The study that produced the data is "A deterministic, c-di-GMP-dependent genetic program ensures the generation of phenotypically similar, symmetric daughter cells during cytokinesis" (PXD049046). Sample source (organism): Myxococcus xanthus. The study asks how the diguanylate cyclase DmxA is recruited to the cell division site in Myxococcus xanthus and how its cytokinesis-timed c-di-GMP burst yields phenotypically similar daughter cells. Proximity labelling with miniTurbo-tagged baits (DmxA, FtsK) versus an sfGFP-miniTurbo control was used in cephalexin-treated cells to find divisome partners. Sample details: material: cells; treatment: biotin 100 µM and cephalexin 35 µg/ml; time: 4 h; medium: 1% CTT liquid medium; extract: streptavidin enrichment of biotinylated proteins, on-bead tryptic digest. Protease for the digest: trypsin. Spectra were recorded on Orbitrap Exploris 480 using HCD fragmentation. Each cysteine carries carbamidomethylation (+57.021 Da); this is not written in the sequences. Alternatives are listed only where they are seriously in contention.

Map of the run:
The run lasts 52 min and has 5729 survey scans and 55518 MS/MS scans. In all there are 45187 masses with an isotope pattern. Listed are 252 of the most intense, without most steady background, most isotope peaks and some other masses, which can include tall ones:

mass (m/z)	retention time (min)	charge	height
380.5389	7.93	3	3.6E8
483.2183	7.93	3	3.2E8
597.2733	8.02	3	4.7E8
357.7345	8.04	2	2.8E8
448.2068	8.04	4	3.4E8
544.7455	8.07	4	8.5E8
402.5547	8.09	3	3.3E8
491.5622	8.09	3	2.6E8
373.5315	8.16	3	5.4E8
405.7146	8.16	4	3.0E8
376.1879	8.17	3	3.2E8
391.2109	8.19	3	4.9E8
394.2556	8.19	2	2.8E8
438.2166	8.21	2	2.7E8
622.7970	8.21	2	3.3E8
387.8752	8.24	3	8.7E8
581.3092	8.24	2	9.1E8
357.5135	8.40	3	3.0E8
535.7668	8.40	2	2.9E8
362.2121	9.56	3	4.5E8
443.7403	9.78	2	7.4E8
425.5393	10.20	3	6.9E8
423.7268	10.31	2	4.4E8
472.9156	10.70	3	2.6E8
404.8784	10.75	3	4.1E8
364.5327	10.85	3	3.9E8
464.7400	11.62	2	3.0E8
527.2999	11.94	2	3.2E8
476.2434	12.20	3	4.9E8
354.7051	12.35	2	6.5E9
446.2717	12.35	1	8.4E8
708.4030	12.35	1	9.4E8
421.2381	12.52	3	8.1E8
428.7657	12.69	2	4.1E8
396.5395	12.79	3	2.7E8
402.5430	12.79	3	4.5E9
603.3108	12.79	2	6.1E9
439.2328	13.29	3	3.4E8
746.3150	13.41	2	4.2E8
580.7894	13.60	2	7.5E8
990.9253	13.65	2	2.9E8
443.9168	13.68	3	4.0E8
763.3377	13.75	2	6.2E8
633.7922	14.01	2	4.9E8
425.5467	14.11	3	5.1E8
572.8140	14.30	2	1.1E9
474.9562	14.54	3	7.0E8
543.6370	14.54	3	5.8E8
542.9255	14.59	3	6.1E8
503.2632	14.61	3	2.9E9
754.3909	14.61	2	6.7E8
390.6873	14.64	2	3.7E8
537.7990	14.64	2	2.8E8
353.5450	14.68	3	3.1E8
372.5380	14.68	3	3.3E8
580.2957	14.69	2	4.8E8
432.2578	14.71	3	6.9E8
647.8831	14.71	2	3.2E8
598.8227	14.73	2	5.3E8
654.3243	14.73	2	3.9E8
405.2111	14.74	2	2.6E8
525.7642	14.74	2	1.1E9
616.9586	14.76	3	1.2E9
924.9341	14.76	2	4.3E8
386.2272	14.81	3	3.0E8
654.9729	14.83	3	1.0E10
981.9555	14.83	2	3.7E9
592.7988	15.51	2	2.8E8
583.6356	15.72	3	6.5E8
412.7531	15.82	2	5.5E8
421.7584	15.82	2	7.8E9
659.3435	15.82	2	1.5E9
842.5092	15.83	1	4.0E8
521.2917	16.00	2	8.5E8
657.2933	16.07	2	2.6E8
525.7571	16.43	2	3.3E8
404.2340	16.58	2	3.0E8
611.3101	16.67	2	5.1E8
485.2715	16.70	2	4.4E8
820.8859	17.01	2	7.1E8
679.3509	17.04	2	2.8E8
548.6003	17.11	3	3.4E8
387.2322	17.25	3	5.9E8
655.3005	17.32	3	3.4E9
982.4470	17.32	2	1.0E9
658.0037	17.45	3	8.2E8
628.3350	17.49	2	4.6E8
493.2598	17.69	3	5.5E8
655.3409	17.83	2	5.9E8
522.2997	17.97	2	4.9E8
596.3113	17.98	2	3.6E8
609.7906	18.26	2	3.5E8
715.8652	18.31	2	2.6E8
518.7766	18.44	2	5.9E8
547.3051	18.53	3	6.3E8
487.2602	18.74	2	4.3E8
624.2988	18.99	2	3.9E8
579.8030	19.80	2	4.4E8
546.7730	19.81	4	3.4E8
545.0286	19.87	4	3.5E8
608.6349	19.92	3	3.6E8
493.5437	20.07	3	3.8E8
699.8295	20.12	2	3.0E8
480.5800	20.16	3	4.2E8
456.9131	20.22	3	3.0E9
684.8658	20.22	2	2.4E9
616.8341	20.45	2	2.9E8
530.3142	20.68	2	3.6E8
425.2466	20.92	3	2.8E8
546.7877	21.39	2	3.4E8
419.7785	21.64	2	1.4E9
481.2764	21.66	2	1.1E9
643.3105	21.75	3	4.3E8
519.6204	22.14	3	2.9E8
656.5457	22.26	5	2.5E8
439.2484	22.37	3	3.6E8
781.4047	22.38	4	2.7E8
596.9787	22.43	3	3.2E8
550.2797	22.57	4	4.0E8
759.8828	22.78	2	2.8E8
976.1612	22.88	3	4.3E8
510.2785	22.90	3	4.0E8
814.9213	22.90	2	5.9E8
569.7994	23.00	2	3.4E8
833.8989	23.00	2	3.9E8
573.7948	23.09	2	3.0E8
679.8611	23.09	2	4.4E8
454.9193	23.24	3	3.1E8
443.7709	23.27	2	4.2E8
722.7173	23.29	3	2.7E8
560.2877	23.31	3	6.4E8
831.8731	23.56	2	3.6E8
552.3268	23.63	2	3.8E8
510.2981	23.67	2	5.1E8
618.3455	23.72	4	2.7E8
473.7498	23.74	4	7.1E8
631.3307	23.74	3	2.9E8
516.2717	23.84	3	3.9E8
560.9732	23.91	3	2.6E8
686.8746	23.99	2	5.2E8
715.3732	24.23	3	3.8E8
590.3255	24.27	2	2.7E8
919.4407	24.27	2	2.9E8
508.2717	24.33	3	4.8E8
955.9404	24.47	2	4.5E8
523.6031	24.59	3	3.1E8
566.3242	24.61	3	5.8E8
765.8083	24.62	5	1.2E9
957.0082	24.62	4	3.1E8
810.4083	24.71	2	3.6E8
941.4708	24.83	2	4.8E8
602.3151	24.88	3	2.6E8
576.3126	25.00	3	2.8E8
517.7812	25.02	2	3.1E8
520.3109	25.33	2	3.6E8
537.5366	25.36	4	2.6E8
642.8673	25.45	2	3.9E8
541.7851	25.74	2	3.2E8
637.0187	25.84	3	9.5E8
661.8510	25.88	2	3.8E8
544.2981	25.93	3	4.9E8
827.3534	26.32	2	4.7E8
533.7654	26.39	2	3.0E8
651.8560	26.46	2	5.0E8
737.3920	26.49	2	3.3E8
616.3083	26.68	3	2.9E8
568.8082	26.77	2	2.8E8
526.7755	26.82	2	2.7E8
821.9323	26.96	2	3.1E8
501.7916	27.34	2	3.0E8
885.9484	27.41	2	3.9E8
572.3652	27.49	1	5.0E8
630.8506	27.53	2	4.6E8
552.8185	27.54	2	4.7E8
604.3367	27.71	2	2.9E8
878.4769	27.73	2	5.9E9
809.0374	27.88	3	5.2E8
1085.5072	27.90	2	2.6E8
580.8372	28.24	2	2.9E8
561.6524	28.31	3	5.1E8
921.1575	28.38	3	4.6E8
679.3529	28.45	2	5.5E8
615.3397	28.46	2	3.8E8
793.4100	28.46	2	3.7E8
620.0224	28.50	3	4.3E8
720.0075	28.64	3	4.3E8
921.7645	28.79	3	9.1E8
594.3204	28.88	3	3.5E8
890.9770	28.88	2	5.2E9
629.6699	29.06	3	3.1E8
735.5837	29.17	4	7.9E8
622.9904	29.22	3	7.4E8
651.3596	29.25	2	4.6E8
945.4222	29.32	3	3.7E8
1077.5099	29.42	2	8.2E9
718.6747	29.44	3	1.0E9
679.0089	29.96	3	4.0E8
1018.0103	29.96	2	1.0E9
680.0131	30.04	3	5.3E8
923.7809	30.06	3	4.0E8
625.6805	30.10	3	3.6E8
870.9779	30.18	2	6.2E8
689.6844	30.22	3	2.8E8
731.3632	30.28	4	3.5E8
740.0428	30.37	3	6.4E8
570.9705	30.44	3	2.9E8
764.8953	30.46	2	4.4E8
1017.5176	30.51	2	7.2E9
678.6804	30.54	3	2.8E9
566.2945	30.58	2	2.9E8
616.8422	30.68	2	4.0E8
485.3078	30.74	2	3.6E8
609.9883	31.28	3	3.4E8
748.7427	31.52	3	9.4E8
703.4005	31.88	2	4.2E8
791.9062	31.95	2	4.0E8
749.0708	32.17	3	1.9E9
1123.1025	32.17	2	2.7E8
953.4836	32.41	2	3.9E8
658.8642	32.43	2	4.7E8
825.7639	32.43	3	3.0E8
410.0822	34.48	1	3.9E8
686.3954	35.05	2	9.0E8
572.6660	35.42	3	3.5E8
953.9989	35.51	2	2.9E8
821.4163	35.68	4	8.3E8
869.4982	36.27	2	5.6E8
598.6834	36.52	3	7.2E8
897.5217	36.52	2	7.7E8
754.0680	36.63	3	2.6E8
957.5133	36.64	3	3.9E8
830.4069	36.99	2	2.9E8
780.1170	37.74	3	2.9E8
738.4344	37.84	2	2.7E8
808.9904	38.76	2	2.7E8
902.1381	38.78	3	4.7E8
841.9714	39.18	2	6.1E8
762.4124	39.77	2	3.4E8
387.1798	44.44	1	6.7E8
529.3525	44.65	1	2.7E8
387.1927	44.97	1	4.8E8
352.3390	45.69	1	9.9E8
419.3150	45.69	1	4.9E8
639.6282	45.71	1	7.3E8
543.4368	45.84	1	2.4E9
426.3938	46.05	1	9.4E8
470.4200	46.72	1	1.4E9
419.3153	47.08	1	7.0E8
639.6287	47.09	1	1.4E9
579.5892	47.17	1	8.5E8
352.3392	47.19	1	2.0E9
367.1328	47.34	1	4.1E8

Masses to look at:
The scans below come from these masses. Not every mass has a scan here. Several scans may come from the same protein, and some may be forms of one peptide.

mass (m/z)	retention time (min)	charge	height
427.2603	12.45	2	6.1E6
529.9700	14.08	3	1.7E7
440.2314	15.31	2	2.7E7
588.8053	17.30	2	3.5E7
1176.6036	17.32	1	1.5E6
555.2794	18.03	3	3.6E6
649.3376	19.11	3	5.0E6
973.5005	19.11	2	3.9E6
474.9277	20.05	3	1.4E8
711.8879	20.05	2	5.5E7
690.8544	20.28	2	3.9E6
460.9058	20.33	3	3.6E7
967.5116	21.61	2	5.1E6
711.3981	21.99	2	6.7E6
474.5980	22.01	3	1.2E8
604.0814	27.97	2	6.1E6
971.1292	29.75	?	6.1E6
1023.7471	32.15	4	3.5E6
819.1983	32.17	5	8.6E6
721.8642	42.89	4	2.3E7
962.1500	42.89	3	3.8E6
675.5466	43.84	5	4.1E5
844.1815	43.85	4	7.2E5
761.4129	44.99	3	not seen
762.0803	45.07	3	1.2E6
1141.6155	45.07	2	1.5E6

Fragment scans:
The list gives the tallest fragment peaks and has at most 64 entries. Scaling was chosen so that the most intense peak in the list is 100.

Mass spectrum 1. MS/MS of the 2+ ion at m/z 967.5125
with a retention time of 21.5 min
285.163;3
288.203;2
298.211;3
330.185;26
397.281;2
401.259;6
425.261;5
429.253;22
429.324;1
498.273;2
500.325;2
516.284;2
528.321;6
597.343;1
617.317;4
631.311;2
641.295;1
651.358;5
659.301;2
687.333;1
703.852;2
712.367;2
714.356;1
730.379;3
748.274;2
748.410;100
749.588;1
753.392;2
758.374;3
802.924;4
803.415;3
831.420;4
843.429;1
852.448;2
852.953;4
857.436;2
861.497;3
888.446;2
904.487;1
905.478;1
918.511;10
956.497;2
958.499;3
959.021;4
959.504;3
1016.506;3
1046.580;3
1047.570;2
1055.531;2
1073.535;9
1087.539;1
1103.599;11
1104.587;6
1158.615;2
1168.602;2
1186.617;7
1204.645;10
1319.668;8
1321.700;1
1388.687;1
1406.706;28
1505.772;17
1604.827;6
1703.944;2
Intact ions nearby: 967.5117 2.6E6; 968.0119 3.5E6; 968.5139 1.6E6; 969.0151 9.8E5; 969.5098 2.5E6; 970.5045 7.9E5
Marked peaks: 288.20 y2; 425.26 y3; 651.36 y5; 748.41 y6; 861.50 y7; 918.51 y8; 1046.58 y9; 1103.60 y10; 1204.65 y11; 1319.67 y12; 1406.71 y13; 703.85 y13(2+); 1505.77 y14; 753.39 y14(2+); 1604.83 y15; 802.92 y15(2+); 852.45 y16(2+); 330.19 b3; 429.25 b4; 528.32 b5; 730.38 b7; 831.42 b8; 888.45 b9; 1016.51 b10; 1073.54 b11; 1186.62 b12; 1388.69 y13-H2O; 597.34 b6-H2O; 712.37 b7-H2O; 1055.53 b11-H2O; 1168.60 b12-H2O; 401.26 a4; 500.33 a5; 1158.62 a12; 958.50 p-H2O(2+); 298.21 int. VVV; 852.95 y16(2+) iso1
Candidates:
1) VMVVVSDTGQGIPPEHLR [99%]

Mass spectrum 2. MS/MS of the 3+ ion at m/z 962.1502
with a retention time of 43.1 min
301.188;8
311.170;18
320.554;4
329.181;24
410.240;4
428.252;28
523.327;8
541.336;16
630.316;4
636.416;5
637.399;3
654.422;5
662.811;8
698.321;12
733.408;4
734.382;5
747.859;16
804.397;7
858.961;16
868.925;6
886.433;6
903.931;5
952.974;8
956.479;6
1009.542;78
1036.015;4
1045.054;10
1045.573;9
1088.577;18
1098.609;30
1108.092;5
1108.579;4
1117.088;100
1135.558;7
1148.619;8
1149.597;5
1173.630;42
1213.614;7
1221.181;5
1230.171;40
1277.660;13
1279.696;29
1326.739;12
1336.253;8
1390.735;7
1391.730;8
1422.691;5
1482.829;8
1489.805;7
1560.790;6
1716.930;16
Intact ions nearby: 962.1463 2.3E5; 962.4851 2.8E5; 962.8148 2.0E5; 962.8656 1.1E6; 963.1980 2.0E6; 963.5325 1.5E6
Marked peaks: 733.41 y7; 1148.62 y11; 1277.66 y12; 1390.74 y13; 1489.81 y14; 662.81 b12(2+); 698.32 b13(2+); 747.86 b14(2+); 804.40 b15(2+); 868.93 b16(2+); 630.32 y12-H2O(2+); 903.93 b17-NH3(2+); 952.97 b18-H2O(2+); 956.48 p-NH3(3+); 1391.73 y13 iso1
Candidates:
1) VEDGKEESVDVHAVLESVTQMAASVVR [60%]
2) another sequence or form [40%]

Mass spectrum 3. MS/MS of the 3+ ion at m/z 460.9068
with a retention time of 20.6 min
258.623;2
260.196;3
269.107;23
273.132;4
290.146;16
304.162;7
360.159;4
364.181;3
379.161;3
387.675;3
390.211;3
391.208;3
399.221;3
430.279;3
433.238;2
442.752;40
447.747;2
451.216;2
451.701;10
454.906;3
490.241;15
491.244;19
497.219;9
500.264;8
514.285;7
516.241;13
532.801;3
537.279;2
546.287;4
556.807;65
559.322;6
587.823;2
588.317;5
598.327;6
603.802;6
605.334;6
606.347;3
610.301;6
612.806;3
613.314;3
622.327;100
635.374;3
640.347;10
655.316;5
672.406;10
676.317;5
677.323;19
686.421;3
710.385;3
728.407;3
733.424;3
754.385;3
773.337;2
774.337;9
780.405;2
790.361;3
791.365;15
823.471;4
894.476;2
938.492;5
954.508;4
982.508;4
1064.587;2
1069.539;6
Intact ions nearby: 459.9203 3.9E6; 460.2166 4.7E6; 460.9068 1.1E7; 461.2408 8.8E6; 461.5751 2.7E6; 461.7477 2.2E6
Marked peaks: 290.15 y2; 516.24 y4; 258.62 y4(2+); 442.75 y7(2+); 500.26 y8(2+); 556.81 y9(2+); 622.33 y10(2+); 269.11 b2; 497.22 b4; 610.30 b5; 433.24 b7(2+); 546.29 b9(2+); 603.80 b10(2+); 655.32 y5-NH3; 754.39 y6-NH3; 364.18 b3-H2O; 537.28 b9-H2O(2+); 454.91 p-H2O(3+); 360.16 int. MLD
Candidates:
1) HMLDLVRPEDR [99%]

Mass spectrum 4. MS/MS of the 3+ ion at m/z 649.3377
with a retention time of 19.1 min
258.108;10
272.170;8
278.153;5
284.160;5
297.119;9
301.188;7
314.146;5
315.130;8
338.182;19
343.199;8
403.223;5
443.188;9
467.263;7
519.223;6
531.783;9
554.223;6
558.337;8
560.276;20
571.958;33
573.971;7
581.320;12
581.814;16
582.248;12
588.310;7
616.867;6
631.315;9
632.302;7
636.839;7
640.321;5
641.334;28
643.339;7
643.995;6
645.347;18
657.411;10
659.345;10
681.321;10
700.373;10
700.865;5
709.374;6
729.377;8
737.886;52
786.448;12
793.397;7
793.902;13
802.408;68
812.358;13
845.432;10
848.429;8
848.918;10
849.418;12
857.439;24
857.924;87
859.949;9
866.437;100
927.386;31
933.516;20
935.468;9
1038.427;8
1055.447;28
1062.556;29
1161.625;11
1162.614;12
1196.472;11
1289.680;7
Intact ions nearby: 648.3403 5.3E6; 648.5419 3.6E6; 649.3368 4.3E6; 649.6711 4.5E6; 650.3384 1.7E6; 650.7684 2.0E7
Marked peaks: 301.19 y3; 558.34 y5; 657.41 y6; 786.45 y7; 933.52 y8; 467.26 y8(2+); 1062.56 y9; 531.78 y9(2+); 1161.63 y10; 581.32 y10(2+); 1289.68 y11; 645.35 y11(2+); 709.37 y12(2+); 737.89 y13(2+); 802.41 y14(2+); 866.44 y15(2+); 343.20 b3; 284.16 y3-NH3; 636.84 y11-NH3(2+); 700.37 y12-H2O(2+); 700.87 y12-NH3(2+); 729.38 y13-NH3(2+); 793.40 y14-H2O(2+); 793.90 y14-NH3(2+); 857.44 y15-H2O(2+); 857.92 y15-NH3(2+); 643.34 p-H2O(3+); 258.11 int. QE; 297.12 int. QEG-H2O; 314.15 int. GQQ; 315.13 int. QEG; 443.19 int. QEGQ
Candidates:
1) TLQEGQQVEFEVTRGPK [99%]

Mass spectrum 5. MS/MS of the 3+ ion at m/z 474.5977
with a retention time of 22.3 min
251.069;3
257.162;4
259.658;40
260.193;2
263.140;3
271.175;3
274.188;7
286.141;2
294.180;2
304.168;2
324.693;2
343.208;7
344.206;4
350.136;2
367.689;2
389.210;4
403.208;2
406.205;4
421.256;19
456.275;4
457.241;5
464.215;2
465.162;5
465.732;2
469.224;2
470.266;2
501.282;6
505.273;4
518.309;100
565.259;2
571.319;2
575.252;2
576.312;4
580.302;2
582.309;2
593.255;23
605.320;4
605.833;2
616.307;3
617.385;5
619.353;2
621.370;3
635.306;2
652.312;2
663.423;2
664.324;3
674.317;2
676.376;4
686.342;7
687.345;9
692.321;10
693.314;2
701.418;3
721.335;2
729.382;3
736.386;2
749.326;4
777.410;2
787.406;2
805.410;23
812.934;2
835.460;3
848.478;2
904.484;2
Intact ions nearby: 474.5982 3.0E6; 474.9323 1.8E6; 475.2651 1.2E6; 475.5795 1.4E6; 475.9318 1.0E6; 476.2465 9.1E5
Marked peaks: 274.19 y2; 421.26 y3; 518.31 y4; 259.66 y4(2+); 617.39 y5; 605.32 y10(2+); 456.28 b4; 619.35 b5; 676.38 b6; 805.41 b7; 403.21 b7(2+); 904.48 b8; 257.16 y2-NH3; 501.28 y4-NH3; 729.38 y6-NH3; 787.41 b7-H2O; 777.41 a7; 286.14 int. GEV; 350.14 int. YGE; 464.22 int. KDYG; 465.16 int. DYGE
Candidates:
1) LVKDYGEVPFVR [99%]

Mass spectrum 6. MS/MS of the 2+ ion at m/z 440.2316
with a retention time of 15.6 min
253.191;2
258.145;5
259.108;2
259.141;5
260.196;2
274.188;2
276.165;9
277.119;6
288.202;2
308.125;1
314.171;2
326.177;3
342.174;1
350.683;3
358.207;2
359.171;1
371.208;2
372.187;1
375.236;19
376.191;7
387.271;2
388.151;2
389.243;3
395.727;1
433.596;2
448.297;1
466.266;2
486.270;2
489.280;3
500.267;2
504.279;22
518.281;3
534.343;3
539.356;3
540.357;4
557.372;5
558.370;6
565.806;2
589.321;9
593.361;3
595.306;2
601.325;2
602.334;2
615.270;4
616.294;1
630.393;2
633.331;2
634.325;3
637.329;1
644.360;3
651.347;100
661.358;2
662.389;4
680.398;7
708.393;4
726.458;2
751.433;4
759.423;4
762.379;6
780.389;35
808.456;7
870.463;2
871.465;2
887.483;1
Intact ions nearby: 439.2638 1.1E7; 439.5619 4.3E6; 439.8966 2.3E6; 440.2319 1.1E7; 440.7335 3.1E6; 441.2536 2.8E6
Marked peaks: 276.17 y2; 375.24 y3; 504.28 y4; 651.35 y5; 326.18 y5(2+); 780.39 y6; 376.19 b3; 259.14 y2-NH3; 358.21 y3-NH3; 486.27 y4-H2O; 633.33 y5-H2O; 634.33 y5-NH3; 762.38 y6-H2O; 259.11 int. EF-H2O; 277.12 int. EF
Candidates:
1) VEFEVTR [99%]

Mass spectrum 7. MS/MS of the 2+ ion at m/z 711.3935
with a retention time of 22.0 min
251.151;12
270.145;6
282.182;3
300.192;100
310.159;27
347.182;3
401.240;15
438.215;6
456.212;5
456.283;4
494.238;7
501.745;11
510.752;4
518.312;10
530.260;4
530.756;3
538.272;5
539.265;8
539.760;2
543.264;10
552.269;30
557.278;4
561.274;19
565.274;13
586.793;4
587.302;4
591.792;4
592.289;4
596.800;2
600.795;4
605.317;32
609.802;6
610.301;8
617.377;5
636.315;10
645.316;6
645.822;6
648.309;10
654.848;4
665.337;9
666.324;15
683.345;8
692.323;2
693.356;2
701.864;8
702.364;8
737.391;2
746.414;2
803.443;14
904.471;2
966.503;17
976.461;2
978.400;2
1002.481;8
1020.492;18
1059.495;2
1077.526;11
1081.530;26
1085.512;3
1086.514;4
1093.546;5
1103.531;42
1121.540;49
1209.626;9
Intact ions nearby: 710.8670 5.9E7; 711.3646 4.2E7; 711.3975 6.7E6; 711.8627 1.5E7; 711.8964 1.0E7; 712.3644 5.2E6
The same neutral mass as scan 5, in a different charge state and at about the same time. Shared peaks include that scan's b4, b8, y4, y5 and y10(2+).
Marked peaks: 518.31 y4; 617.38 y5; 746.41 y6; 803.44 y7; 966.50 y8; 1081.53 y9; 1209.63 y10; 605.32 y10(2+); 654.85 y11(2+); 456.28 b4; 904.47 b8; 596.80 y10-NH3(2+)
Candidates:
1) LVKDYGEVPFVR [99%]

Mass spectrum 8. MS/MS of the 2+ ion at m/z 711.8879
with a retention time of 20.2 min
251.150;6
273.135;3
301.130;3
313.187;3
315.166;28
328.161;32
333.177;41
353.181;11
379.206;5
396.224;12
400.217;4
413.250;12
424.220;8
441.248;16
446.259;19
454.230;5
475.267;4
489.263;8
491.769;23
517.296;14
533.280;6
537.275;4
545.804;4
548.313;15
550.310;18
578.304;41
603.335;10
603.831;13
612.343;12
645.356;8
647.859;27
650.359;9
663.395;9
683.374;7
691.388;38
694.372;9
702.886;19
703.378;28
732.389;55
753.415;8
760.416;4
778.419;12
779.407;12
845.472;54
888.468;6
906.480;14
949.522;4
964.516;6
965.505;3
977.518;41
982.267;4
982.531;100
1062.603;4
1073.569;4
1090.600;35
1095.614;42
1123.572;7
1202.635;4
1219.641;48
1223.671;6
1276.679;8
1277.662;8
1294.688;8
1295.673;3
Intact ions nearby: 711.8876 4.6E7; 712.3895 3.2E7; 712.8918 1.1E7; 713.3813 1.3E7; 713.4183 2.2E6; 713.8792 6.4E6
Marked peaks: 333.18 y3; 446.26 y4; 517.30 y5; 645.36 y6; 732.39 y7; 845.47 y8; 982.53 y9; 491.77 y9(2+); 1095.61 y10; 548.31 y10(2+); 1223.67 y11; 612.34 y11(2+); 647.86 y12(2+); 683.37 y13(2+); 328.16 b4; 441.25 b5; 578.30 b6; 691.39 b7; 778.42 b8; 906.48 b9; 977.52 b10; 489.26 b10(2+); 1090.60 b11; 545.80 b11(2+); 1219.64 b12; 315.17 y3-H2O; 964.52 y9-H2O; 965.51 y9-NH3; 603.34 y11-H2O(2+); 603.83 y11-NH3(2+); 424.22 b5-NH3; 760.42 b8-H2O; 888.47 b9-H2O; 1073.57 b11-NH3; 413.25 a5; 550.31 a6; 663.40 a7; 949.52 a10; 1062.60 a11; 702.89 p-H2O(2+); 703.38 p-NH3(2+); 251.15 int. LH; 313.19 int. AQL; 379.21 int. QLH; 400.22 int. LSQA
Candidates:
1) GAAQLHLSQALEGK [99%]

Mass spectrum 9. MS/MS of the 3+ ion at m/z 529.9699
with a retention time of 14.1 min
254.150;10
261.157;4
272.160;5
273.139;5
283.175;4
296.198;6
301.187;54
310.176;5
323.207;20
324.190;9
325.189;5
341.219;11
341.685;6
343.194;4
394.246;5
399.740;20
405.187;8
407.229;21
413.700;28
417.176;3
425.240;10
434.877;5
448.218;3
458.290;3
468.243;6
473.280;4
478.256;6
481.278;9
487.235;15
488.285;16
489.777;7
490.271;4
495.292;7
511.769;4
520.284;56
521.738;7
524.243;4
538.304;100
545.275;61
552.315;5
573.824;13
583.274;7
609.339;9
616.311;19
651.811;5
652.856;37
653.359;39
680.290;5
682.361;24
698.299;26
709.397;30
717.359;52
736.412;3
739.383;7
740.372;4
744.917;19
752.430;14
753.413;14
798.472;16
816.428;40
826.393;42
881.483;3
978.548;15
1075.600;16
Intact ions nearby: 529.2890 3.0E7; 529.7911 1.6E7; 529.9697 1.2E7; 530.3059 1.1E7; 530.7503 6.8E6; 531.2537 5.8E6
Marked peaks: 682.36 y7; 341.69 y7(2+); 978.55 y10; 489.78 y10(2+); 1075.60 y11; 538.30 y11(2+); 573.82 y12(2+); 609.34 y13(2+); 652.86 y14(2+); 709.40 y15(2+); 744.92 y16(2+); 495.29 b6-H2O; 254.15 int. ALS-H2O; 272.16 int. ALS; 323.21 int. PPK; 394.25 int. APPK; 653.36 y14(2+) iso1
Candidates:
1) VALSAAPPKAPANRPGA [99%]
Likely also present: QLVTAPM[+15.9949]PGK (2+), giving 301.19 y3; 341.22 b3; 545.28 y5; 616.31 y6; 717.36 y7; 816.43 y8

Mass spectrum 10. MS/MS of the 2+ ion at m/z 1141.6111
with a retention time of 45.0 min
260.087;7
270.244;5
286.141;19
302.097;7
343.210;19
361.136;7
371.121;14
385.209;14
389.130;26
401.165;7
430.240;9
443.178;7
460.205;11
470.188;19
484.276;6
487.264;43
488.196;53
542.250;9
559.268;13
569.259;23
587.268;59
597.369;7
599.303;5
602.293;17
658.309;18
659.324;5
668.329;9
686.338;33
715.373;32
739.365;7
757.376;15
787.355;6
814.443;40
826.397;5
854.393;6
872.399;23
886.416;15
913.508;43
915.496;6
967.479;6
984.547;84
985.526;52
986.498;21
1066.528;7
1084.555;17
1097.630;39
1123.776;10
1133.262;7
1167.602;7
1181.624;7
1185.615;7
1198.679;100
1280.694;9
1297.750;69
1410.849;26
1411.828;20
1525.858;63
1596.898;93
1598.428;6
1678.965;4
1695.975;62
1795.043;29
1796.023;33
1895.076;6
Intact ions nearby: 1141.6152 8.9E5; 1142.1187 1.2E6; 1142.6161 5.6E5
Marked peaks: 343.21 y3; 430.24 y4; 487.26 y5; 602.29 y6; 715.37 y7; 814.44 y8; 913.51 y9; 984.55 y10; 1097.63 y11; 1198.68 y12; 1297.75 y13; 1410.85 y14; 1525.86 y15; 1596.90 y16; 1695.98 y17; 1795.04 y18; 260.09 b3; 389.13 b4; 488.20 b5; 587.27 b6; 686.34 b7; 757.38 b8; 872.40 b9; 1084.56 b11; 1185.62 b12; 1678.97 y17-NH3; 371.12 b4-H2O; 470.19 b5-H2O; 569.26 b6-H2O; 668.33 b7-H2O; 739.37 b8-H2O; 854.39 b9-H2O; 967.48 b10-H2O; 1066.53 b11-H2O; 1167.60 b12-H2O; 1280.69 b13-H2O; 361.14 a4; 460.21 a5; 286.14 int. GEV; 302.10 int. DGE; 385.21 int. GEVV; 401.17 int. DGEV
Candidates:
1) SDGEVVVADLVTLAVVLDGSPAR [99%]

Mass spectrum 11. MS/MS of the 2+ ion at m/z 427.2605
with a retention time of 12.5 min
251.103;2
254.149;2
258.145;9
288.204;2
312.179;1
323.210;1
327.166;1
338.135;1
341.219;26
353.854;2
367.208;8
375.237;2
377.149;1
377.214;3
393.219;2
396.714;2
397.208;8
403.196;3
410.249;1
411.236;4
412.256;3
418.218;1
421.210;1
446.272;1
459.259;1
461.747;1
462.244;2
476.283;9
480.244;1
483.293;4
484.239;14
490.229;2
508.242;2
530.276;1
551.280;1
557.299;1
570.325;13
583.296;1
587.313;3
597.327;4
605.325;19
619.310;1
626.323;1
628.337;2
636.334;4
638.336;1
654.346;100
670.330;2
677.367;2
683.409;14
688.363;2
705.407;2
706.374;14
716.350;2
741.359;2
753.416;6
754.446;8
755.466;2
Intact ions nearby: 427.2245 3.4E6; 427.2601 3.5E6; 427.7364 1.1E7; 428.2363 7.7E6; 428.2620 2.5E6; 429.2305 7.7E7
Marked peaks: 341.22 y3; 412.26 y4; 483.29 y5; 570.33 y6; 683.41 y7; 754.45 y8; 323.21 y3-H2O; 327.17 int. SAAP
Candidates:
1) VALSAAPPK [99%]
Likely also present: TVGLSYSK (2+), giving 258.15 b3; 397.21 y3; 484.24 y4; 597.33 y5; 654.35 y6; 753.42 y7

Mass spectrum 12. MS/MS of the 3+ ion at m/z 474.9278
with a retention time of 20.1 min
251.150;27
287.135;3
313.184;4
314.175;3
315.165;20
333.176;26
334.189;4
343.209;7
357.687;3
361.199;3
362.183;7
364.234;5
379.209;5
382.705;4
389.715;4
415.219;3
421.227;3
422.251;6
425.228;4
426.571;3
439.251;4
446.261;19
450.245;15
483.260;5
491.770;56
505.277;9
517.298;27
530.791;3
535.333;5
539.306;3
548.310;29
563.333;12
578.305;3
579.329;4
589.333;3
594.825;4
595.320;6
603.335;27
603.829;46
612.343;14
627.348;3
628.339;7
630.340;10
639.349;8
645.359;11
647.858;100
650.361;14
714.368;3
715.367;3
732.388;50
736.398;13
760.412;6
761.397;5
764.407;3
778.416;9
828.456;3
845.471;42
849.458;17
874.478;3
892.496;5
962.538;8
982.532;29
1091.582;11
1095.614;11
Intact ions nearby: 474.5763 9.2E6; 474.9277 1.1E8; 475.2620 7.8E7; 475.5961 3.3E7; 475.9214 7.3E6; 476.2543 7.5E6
The same neutral mass as scan 8, in a different charge state and at about the same time. The peaks in common include that scan's y7, y8, y9, y9(2+), y10, y10(2+), y11(2+) and y12(2+).
Marked peaks: 333.18 y3; 446.26 y4; 517.30 y5; 645.36 y6; 732.39 y7; 845.47 y8; 982.53 y9; 491.77 y9(2+); 1095.61 y10; 548.31 y10(2+); 612.34 y11(2+); 647.86 y12(2+); 578.31 b6; 778.42 b8; 389.72 b8(2+); 315.17 y3-H2O; 627.35 y6-H2O; 314.18 y6-H2O(2+); 715.37 y7-NH3; 483.26 y9-NH3(2+); 539.31 y10-H2O(2+); 603.34 y11-H2O(2+); 603.83 y11-NH3(2+); 639.35 y12-NH3(2+); 760.41 b8-H2O; 761.40 b8-NH3; 251.15 int. LH; 287.14 int. SQA; 313.18 int. AQL; 364.23 int. LHL; 379.21 int. QLH; 450.25 int. AQLH
Candidates:
1) GAAQLHLSQALEGK [99%]

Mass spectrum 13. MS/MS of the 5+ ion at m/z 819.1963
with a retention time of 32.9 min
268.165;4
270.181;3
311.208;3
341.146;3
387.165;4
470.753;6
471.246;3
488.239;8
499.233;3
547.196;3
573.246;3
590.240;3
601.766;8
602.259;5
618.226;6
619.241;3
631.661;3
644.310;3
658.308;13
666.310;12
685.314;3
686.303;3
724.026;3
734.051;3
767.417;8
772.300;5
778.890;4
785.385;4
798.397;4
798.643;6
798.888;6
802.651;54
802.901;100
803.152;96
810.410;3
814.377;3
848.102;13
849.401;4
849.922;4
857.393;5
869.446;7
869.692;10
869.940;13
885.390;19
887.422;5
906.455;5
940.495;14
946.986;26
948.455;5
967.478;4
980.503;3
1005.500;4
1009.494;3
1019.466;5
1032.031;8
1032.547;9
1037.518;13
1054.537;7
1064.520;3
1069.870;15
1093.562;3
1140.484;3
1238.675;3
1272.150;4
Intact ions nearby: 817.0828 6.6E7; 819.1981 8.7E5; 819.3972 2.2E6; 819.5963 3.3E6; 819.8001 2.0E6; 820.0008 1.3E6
Marked peaks: 767.42 y13(2+); 946.99 y16(2+); 631.66 y16(3+); 1032.03 y18(2+); 734.05 y19(3+); 848.10 y22(3+); 1037.52 y27(3+); 1069.87 y28(3+); 387.17 b3; 547.20 b4; 618.23 b5; 772.30 b7; 885.39 b8; 590.24 a5; 857.39 a8; 268.17 int. PGI; 666.31 int. PPNLED
Candidates:
1) AEWCAPGIPPNLEDPNMHGLPFDAALRPHQSEQLQR [90%]

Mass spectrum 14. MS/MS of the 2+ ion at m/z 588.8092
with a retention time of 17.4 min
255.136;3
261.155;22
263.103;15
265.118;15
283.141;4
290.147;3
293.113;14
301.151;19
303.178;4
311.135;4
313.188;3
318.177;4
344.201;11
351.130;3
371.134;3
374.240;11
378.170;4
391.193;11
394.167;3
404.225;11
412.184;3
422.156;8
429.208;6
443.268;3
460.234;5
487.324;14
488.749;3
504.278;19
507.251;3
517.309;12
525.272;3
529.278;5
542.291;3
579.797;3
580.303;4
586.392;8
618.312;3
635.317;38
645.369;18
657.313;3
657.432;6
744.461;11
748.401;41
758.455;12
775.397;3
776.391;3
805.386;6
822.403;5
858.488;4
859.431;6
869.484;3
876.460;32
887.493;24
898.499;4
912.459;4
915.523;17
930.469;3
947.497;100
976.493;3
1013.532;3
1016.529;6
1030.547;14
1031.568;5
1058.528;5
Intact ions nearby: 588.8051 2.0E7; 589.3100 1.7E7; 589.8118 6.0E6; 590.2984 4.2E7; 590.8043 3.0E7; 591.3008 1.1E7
Marked peaks: 290.15 y2; 391.19 y3; 504.28 y4; 635.32 y5; 748.40 y6; 876.46 y7; 947.50 y8; 301.15 b3; 429.21 b4; 542.29 b5; 859.43 y7-NH3; 930.47 y8-NH3; 1058.53 y9-NH3; 529.28 y9-H2O(2+); 283.14 b3-H2O; 412.18 b4-NH3; 579.80 p-H2O(2+); 313.19 int. AQL; 580.30 p-H2O(2+) iso1
Candidates:
1) TQAQLMLTDR [90%]

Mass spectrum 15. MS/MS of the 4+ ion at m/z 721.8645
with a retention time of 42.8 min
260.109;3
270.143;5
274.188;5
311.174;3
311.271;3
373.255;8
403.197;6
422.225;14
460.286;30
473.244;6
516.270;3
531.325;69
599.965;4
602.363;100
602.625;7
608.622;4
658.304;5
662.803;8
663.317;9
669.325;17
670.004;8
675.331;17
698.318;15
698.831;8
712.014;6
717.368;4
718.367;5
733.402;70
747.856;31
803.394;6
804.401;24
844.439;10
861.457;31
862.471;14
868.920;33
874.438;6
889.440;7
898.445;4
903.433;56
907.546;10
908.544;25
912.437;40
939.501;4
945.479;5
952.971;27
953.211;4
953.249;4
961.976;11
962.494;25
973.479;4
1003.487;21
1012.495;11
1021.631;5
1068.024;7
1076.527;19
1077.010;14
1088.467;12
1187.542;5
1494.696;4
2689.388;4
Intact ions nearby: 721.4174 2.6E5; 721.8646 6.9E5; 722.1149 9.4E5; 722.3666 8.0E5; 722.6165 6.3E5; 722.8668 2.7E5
Marked peaks: 274.19 y2; 373.26 y3; 460.29 y4; 531.33 y5; 602.36 y6; 733.40 y7; 861.46 y8; 962.49 y9; 658.30 b6; 1088.47 b10; 1187.54 b11; 662.80 b12(2+); 698.32 b13(2+); 1494.70 b14; 747.86 b14(2+); 804.40 b15(2+); 868.92 b16(2+); 912.44 b17(2+); 608.62 b17(3+); 961.98 b18(2+); 1012.50 b19(2+); 675.33 b19(3+); 1076.53 b20(2+); 844.44 y8-NH3; 422.23 y8-H2O(2+); 945.48 y9-NH3; 473.24 y9-NH3(2+); 903.43 b17-H2O(2+); 952.97 b18-H2O(2+); 1003.49 b19-H2O(2+); 1068.02 b20-NH3(2+); 717.37 p-H2O(4+); 260.11 int. QM
Candidates:
1) VEDGKEESVDVHAVLESVTQMAASVVR [99%]

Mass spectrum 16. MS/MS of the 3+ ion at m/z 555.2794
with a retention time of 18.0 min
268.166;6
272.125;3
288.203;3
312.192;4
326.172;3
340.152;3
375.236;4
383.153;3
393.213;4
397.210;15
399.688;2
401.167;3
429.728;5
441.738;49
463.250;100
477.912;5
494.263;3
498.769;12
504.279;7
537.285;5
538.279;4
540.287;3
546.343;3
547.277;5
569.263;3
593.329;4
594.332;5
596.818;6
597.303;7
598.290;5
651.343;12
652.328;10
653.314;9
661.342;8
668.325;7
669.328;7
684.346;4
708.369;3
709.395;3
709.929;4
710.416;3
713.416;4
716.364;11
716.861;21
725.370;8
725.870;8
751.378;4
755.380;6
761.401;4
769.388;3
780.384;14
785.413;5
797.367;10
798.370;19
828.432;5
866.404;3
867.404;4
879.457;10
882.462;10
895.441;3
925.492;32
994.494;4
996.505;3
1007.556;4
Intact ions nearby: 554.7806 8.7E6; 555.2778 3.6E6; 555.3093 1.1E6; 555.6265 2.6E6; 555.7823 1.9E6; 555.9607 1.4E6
Against scan 4, this peptide measures about 282.17 Da lighter. Shifted by that mass, divided by the ion's charge: that scan's y6 to 375.24 (y3 here), y7 to 504.28 (y4 here), y8 to 651.34 (y5 here), y8(2+) to 326.17 (y5(2+) here), y9 to 780.38 (y6 here).
Marked peaks: 375.24 y3; 504.28 y4; 651.34 y5; 326.17 y5(2+); 780.38 y6; 879.46 y7; 652.33 y11-H2O(2+); 867.40 b8-NH3
Candidates:
1) TLQEGQQVEFEVTR [90%]
Likely also present: EAAEPAVEPVP (2+), giving 272.13 b3; 312.19 y3; 401.17 b4; 668.33 b7; 797.37 b8

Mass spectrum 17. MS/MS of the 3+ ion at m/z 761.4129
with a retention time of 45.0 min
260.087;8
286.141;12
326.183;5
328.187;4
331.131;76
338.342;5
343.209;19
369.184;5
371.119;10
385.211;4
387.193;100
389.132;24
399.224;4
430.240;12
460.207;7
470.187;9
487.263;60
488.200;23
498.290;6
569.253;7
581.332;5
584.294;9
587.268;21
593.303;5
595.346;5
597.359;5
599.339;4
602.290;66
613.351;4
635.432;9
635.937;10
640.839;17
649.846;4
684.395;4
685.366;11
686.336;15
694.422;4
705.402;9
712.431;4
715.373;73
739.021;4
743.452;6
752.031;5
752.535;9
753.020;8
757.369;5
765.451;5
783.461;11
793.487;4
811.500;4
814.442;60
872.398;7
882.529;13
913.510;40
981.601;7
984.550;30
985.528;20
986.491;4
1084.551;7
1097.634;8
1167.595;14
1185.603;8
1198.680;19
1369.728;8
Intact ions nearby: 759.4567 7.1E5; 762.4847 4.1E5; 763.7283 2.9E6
Same neutral mass as scan 10, at another charge and at about the same time. Recurring here: scan 10's y5, y6, y7, y8, y9, y10, y11 and y12.
Marked peaks: 343.21 y3; 430.24 y4; 487.26 y5; 602.29 y6; 715.37 y7; 814.44 y8; 913.51 y9; 984.55 y10; 1097.63 y11; 1198.68 y12; 260.09 b3; 389.13 b4; 488.20 b5; 587.27 b6; 686.34 b7; 757.37 b8; 872.40 b9; 1084.55 b11; 1185.60 b12; 1369.73 b14; 326.18 y3-NH3; 371.12 b4-H2O; 470.19 b5-H2O; 569.25 b6-H2O; 1167.60 b12-H2O; 460.21 a5; 286.14 int. GEV; 328.19 int. EVV; 385.21 int. GEVV; 399.22 int. VADL
Candidates:
1) SDGEVVVADLVTLAVVLDGSPAR [99%]

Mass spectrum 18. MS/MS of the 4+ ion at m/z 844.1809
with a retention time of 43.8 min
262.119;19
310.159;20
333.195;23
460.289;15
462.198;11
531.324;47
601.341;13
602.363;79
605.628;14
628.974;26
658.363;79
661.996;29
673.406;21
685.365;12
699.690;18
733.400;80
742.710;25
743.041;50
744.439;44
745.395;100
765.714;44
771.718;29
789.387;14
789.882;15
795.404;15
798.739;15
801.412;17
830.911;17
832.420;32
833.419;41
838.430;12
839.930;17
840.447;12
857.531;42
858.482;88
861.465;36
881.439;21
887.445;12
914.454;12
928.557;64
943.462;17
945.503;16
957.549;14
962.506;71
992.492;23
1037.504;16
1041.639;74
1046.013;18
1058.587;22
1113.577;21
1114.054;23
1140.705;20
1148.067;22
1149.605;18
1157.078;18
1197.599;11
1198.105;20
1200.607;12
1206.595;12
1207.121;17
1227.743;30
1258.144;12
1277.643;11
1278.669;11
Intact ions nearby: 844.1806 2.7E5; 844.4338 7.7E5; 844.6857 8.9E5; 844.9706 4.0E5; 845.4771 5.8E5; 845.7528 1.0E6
Against scan 15, the neutral mass is about 489.27 Da heavier. The peaks in common include that scan's y4, y5, y6, y7, y8 and y9. Shifted by that mass, divided by the ion's charge: that scan's b14(2+) to 992.49 (b18(2+) here), b16(2+) to 1113.58 (b20(2+) here), b17(2+) to 1157.08 (b21(2+) here), b17(3+) to 771.72 (b21(3+) here), b18(2+) to 1206.60 (b22(2+) here).
Marked peaks: 460.29 y4; 531.32 y5; 602.36 y6; 733.40 y7; 861.47 y8; 962.51 y9; 1277.64 y12; 745.40 y14(2+); 1114.05 y21(2+); 743.04 y21(3+); 833.42 b7; 789.39 b14(2+); 628.97 b17(3+); 992.49 b18(2+); 662.00 b18(3+); 699.69 b19(3+); 1113.58 b20(2+); 742.71 b20(3+); 1157.08 b21(2+); 771.72 b21(3+); 1206.60 b22(2+); 838.43 b23(3+); 840.45 y16-H2O(2+); 1148.07 b21-H2O(2+); 1197.60 b22-H2O(2+); 1198.11 b22-NH3(2+); 839.93 p-NH3(4+); 789.88 b14(2+) iso1
Candidates:
1) VFSRVEDGKEESVDVHAVLESVTQMAASVVR [90%]

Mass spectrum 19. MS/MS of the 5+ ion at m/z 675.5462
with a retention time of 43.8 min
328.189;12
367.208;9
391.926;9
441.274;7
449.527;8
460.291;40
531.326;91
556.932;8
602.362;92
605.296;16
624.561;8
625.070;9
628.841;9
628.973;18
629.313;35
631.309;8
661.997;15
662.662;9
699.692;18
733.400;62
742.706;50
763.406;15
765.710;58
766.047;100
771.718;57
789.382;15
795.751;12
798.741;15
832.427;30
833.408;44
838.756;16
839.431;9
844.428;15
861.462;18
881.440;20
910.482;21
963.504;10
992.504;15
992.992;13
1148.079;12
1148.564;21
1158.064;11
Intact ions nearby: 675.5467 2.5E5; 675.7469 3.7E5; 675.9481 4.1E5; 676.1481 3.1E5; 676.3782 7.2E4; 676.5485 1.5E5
The same neutral mass as scan 18, at another charge and at about the same time. Recurring here: scan 18's b19(3+), b20(3+), b21(3+), y4, y5, y6, y7 and y8.
Marked peaks: 460.29 y4; 531.33 y5; 602.36 y6; 733.40 y7; 367.21 y7(2+); 861.46 y8; 833.41 b7; 789.38 b14(2+); 605.30 b16(3+); 628.97 b17(3+); 992.50 b18(2+); 662.00 b18(3+); 699.69 b19(3+); 742.71 b20(3+); 771.72 b21(3+); 844.43 y8-NH3; 1148.08 b21-H2O(2+); 1148.56 b21-NH3(2+); 629.31 b17(3+) iso1
Candidates:
1) VFSRVEDGKEESVDVHAVLESVTQMAASVVR [90%]

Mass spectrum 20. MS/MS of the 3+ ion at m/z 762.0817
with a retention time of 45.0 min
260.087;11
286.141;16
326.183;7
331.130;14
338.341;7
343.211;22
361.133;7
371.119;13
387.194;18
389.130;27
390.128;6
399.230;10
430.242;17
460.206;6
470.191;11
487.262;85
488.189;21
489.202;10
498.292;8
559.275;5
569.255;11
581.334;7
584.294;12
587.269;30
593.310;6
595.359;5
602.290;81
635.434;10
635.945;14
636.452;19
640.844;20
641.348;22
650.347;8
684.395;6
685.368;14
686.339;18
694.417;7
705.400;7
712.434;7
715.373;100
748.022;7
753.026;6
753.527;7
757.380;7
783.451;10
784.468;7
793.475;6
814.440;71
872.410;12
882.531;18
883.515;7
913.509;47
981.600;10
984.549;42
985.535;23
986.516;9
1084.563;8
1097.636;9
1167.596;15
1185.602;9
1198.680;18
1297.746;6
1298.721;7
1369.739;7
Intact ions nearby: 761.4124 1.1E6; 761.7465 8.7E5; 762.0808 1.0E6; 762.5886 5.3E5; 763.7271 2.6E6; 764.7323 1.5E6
Marked peaks: 343.21 y3; 430.24 y4; 487.26 y5; 602.29 y6; 715.37 y7; 814.44 y8; 913.51 y9; 984.55 y10; 1097.64 y11; 1198.68 y12; 1297.75 y13; 260.09 b3; 389.13 b4; 587.27 b6; 686.34 b7; 757.38 b8; 872.41 b9; 1084.56 b11; 1185.60 b12; 1369.74 b14; 326.18 y3-NH3; 371.12 b4-H2O; 470.19 b5-H2O; 569.26 b6-H2O; 1167.60 b12-H2O; 361.13 a4; 559.28 a6; 286.14 int. GEV
Candidates:
1) SDGEVVVADLVTLAVVLDGSPAR as its M+2 isotope [99%]

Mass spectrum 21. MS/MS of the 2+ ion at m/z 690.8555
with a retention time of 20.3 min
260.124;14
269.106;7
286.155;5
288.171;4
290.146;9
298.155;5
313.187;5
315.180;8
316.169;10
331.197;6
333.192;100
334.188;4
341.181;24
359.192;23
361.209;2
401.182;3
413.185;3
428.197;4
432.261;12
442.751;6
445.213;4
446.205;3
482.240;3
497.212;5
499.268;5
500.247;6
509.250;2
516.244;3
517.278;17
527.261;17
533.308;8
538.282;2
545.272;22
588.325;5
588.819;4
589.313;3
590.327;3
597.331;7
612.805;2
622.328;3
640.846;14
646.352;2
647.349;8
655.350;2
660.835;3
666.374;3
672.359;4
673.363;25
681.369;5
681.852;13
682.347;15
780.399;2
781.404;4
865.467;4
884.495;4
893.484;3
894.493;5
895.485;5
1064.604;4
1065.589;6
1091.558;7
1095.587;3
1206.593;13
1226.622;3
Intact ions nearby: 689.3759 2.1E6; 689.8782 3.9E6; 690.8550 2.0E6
Same neutral mass as scan 3, in a different charge state and at about the same time. The peaks in common include that scan's b2, b4, y2, y4, y7(2+) and y10(2+).
Marked peaks: 290.15 y2; 516.24 y4; 884.50 y7; 442.75 y7(2+); 622.33 y10(2+); 269.11 b2; 497.21 b4; 865.47 b7; 1091.56 b9; 1206.59 b10; 401.18 y3-H2O; 1095.59 y9-NH3; 1226.62 y10-NH3; 681.85 p-H2O(2+); 682.35 p-NH3(2+)
Candidates:
1) HMLDLVRPEDR [99%]

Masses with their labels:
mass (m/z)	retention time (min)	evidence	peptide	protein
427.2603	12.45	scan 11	VALSAAPPK	histidine kinase (Q1DEP3)
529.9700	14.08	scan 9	VALSAAPPKAPANRPGA	histidine kinase (Q1DEP3)
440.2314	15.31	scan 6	VEFEVTR	cspB
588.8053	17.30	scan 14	TQAQLMLTDR	histidine kinase (Q1DEP3)
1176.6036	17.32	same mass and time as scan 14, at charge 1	TQAQLMLTDR	histidine kinase (Q1DEP3)
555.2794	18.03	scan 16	TLQEGQQVEFEVTR	cspB
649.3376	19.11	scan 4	TLQEGQQVEFEVTRGPK	cspB
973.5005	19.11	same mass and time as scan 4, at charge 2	TLQEGQQVEFEVTRGPK	cspB
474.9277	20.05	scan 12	GAAQLHLSQALEGK	histidine kinase (Q1DEP3)
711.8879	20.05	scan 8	GAAQLHLSQALEGK	histidine kinase (Q1DEP3)
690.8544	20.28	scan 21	HMLDLVRPEDR	histidine kinase (Q1DEP3)
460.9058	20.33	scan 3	HMLDLVRPEDR	histidine kinase (Q1DEP3)
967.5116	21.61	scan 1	VMVVVSDTGQGIPPEHLR	histidine kinase (Q1DEP3)
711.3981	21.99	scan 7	LVKDYGEVPFVR	histidine kinase (Q1DEP3)
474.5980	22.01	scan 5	LVKDYGEVPFVR	histidine kinase (Q1DEP3)
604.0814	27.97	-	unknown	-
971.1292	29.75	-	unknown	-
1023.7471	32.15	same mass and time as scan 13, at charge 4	AEWCAPGIPPNLEDPNMHGLPFDAALRPHQSEQLQR	histidine kinase (Q1DEP3)
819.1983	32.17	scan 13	AEWCAPGIPPNLEDPNMHGLPFDAALRPHQSEQLQR	histidine kinase (Q1DEP3)
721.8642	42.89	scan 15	VEDGKEESVDVHAVLESVTQMAASVVR	histidine kinase (Q1DEP3)
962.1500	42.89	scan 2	VEDGKEESVDVHAVLESVTQMAASVVR (uncertain)	histidine kinase (Q1DEP3), if the peptide is right
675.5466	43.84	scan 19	VFSRVEDGKEESVDVHAVLESVTQMAASVVR	histidine kinase (Q1DEP3)
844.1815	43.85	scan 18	VFSRVEDGKEESVDVHAVLESVTQMAASVVR	histidine kinase (Q1DEP3)
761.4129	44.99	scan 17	SDGEVVVADLVTLAVVLDGSPAR	histidine kinase (Q1DEP3)
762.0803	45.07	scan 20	SDGEVVVADLVTLAVVLDGSPAR as its M+2 isotope	histidine kinase (Q1DEP3)
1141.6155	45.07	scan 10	SDGEVVVADLVTLAVVLDGSPAR	histidine kinase (Q1DEP3)

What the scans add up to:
- Scans 1, 3, 5, 7, 8, 9, 10, 11, 12, 13, 14, 15, 17, 18, 19, 20 and 21: 11 peptides of histidine kinase (MXAN_0612, Q1DEP3). These scans cover residues 227-262, 400-424, 437-459, 472-481, 553-583, 588-599, 642-659 and 707-723 of its 723 residues. Scan 2 may belong here too.
- Scans 4, 6 and 16: 3 peptides of Cold-shock protein (cspB, Q9ZFK8). These scans cover residues 40-56 of its 66 residues.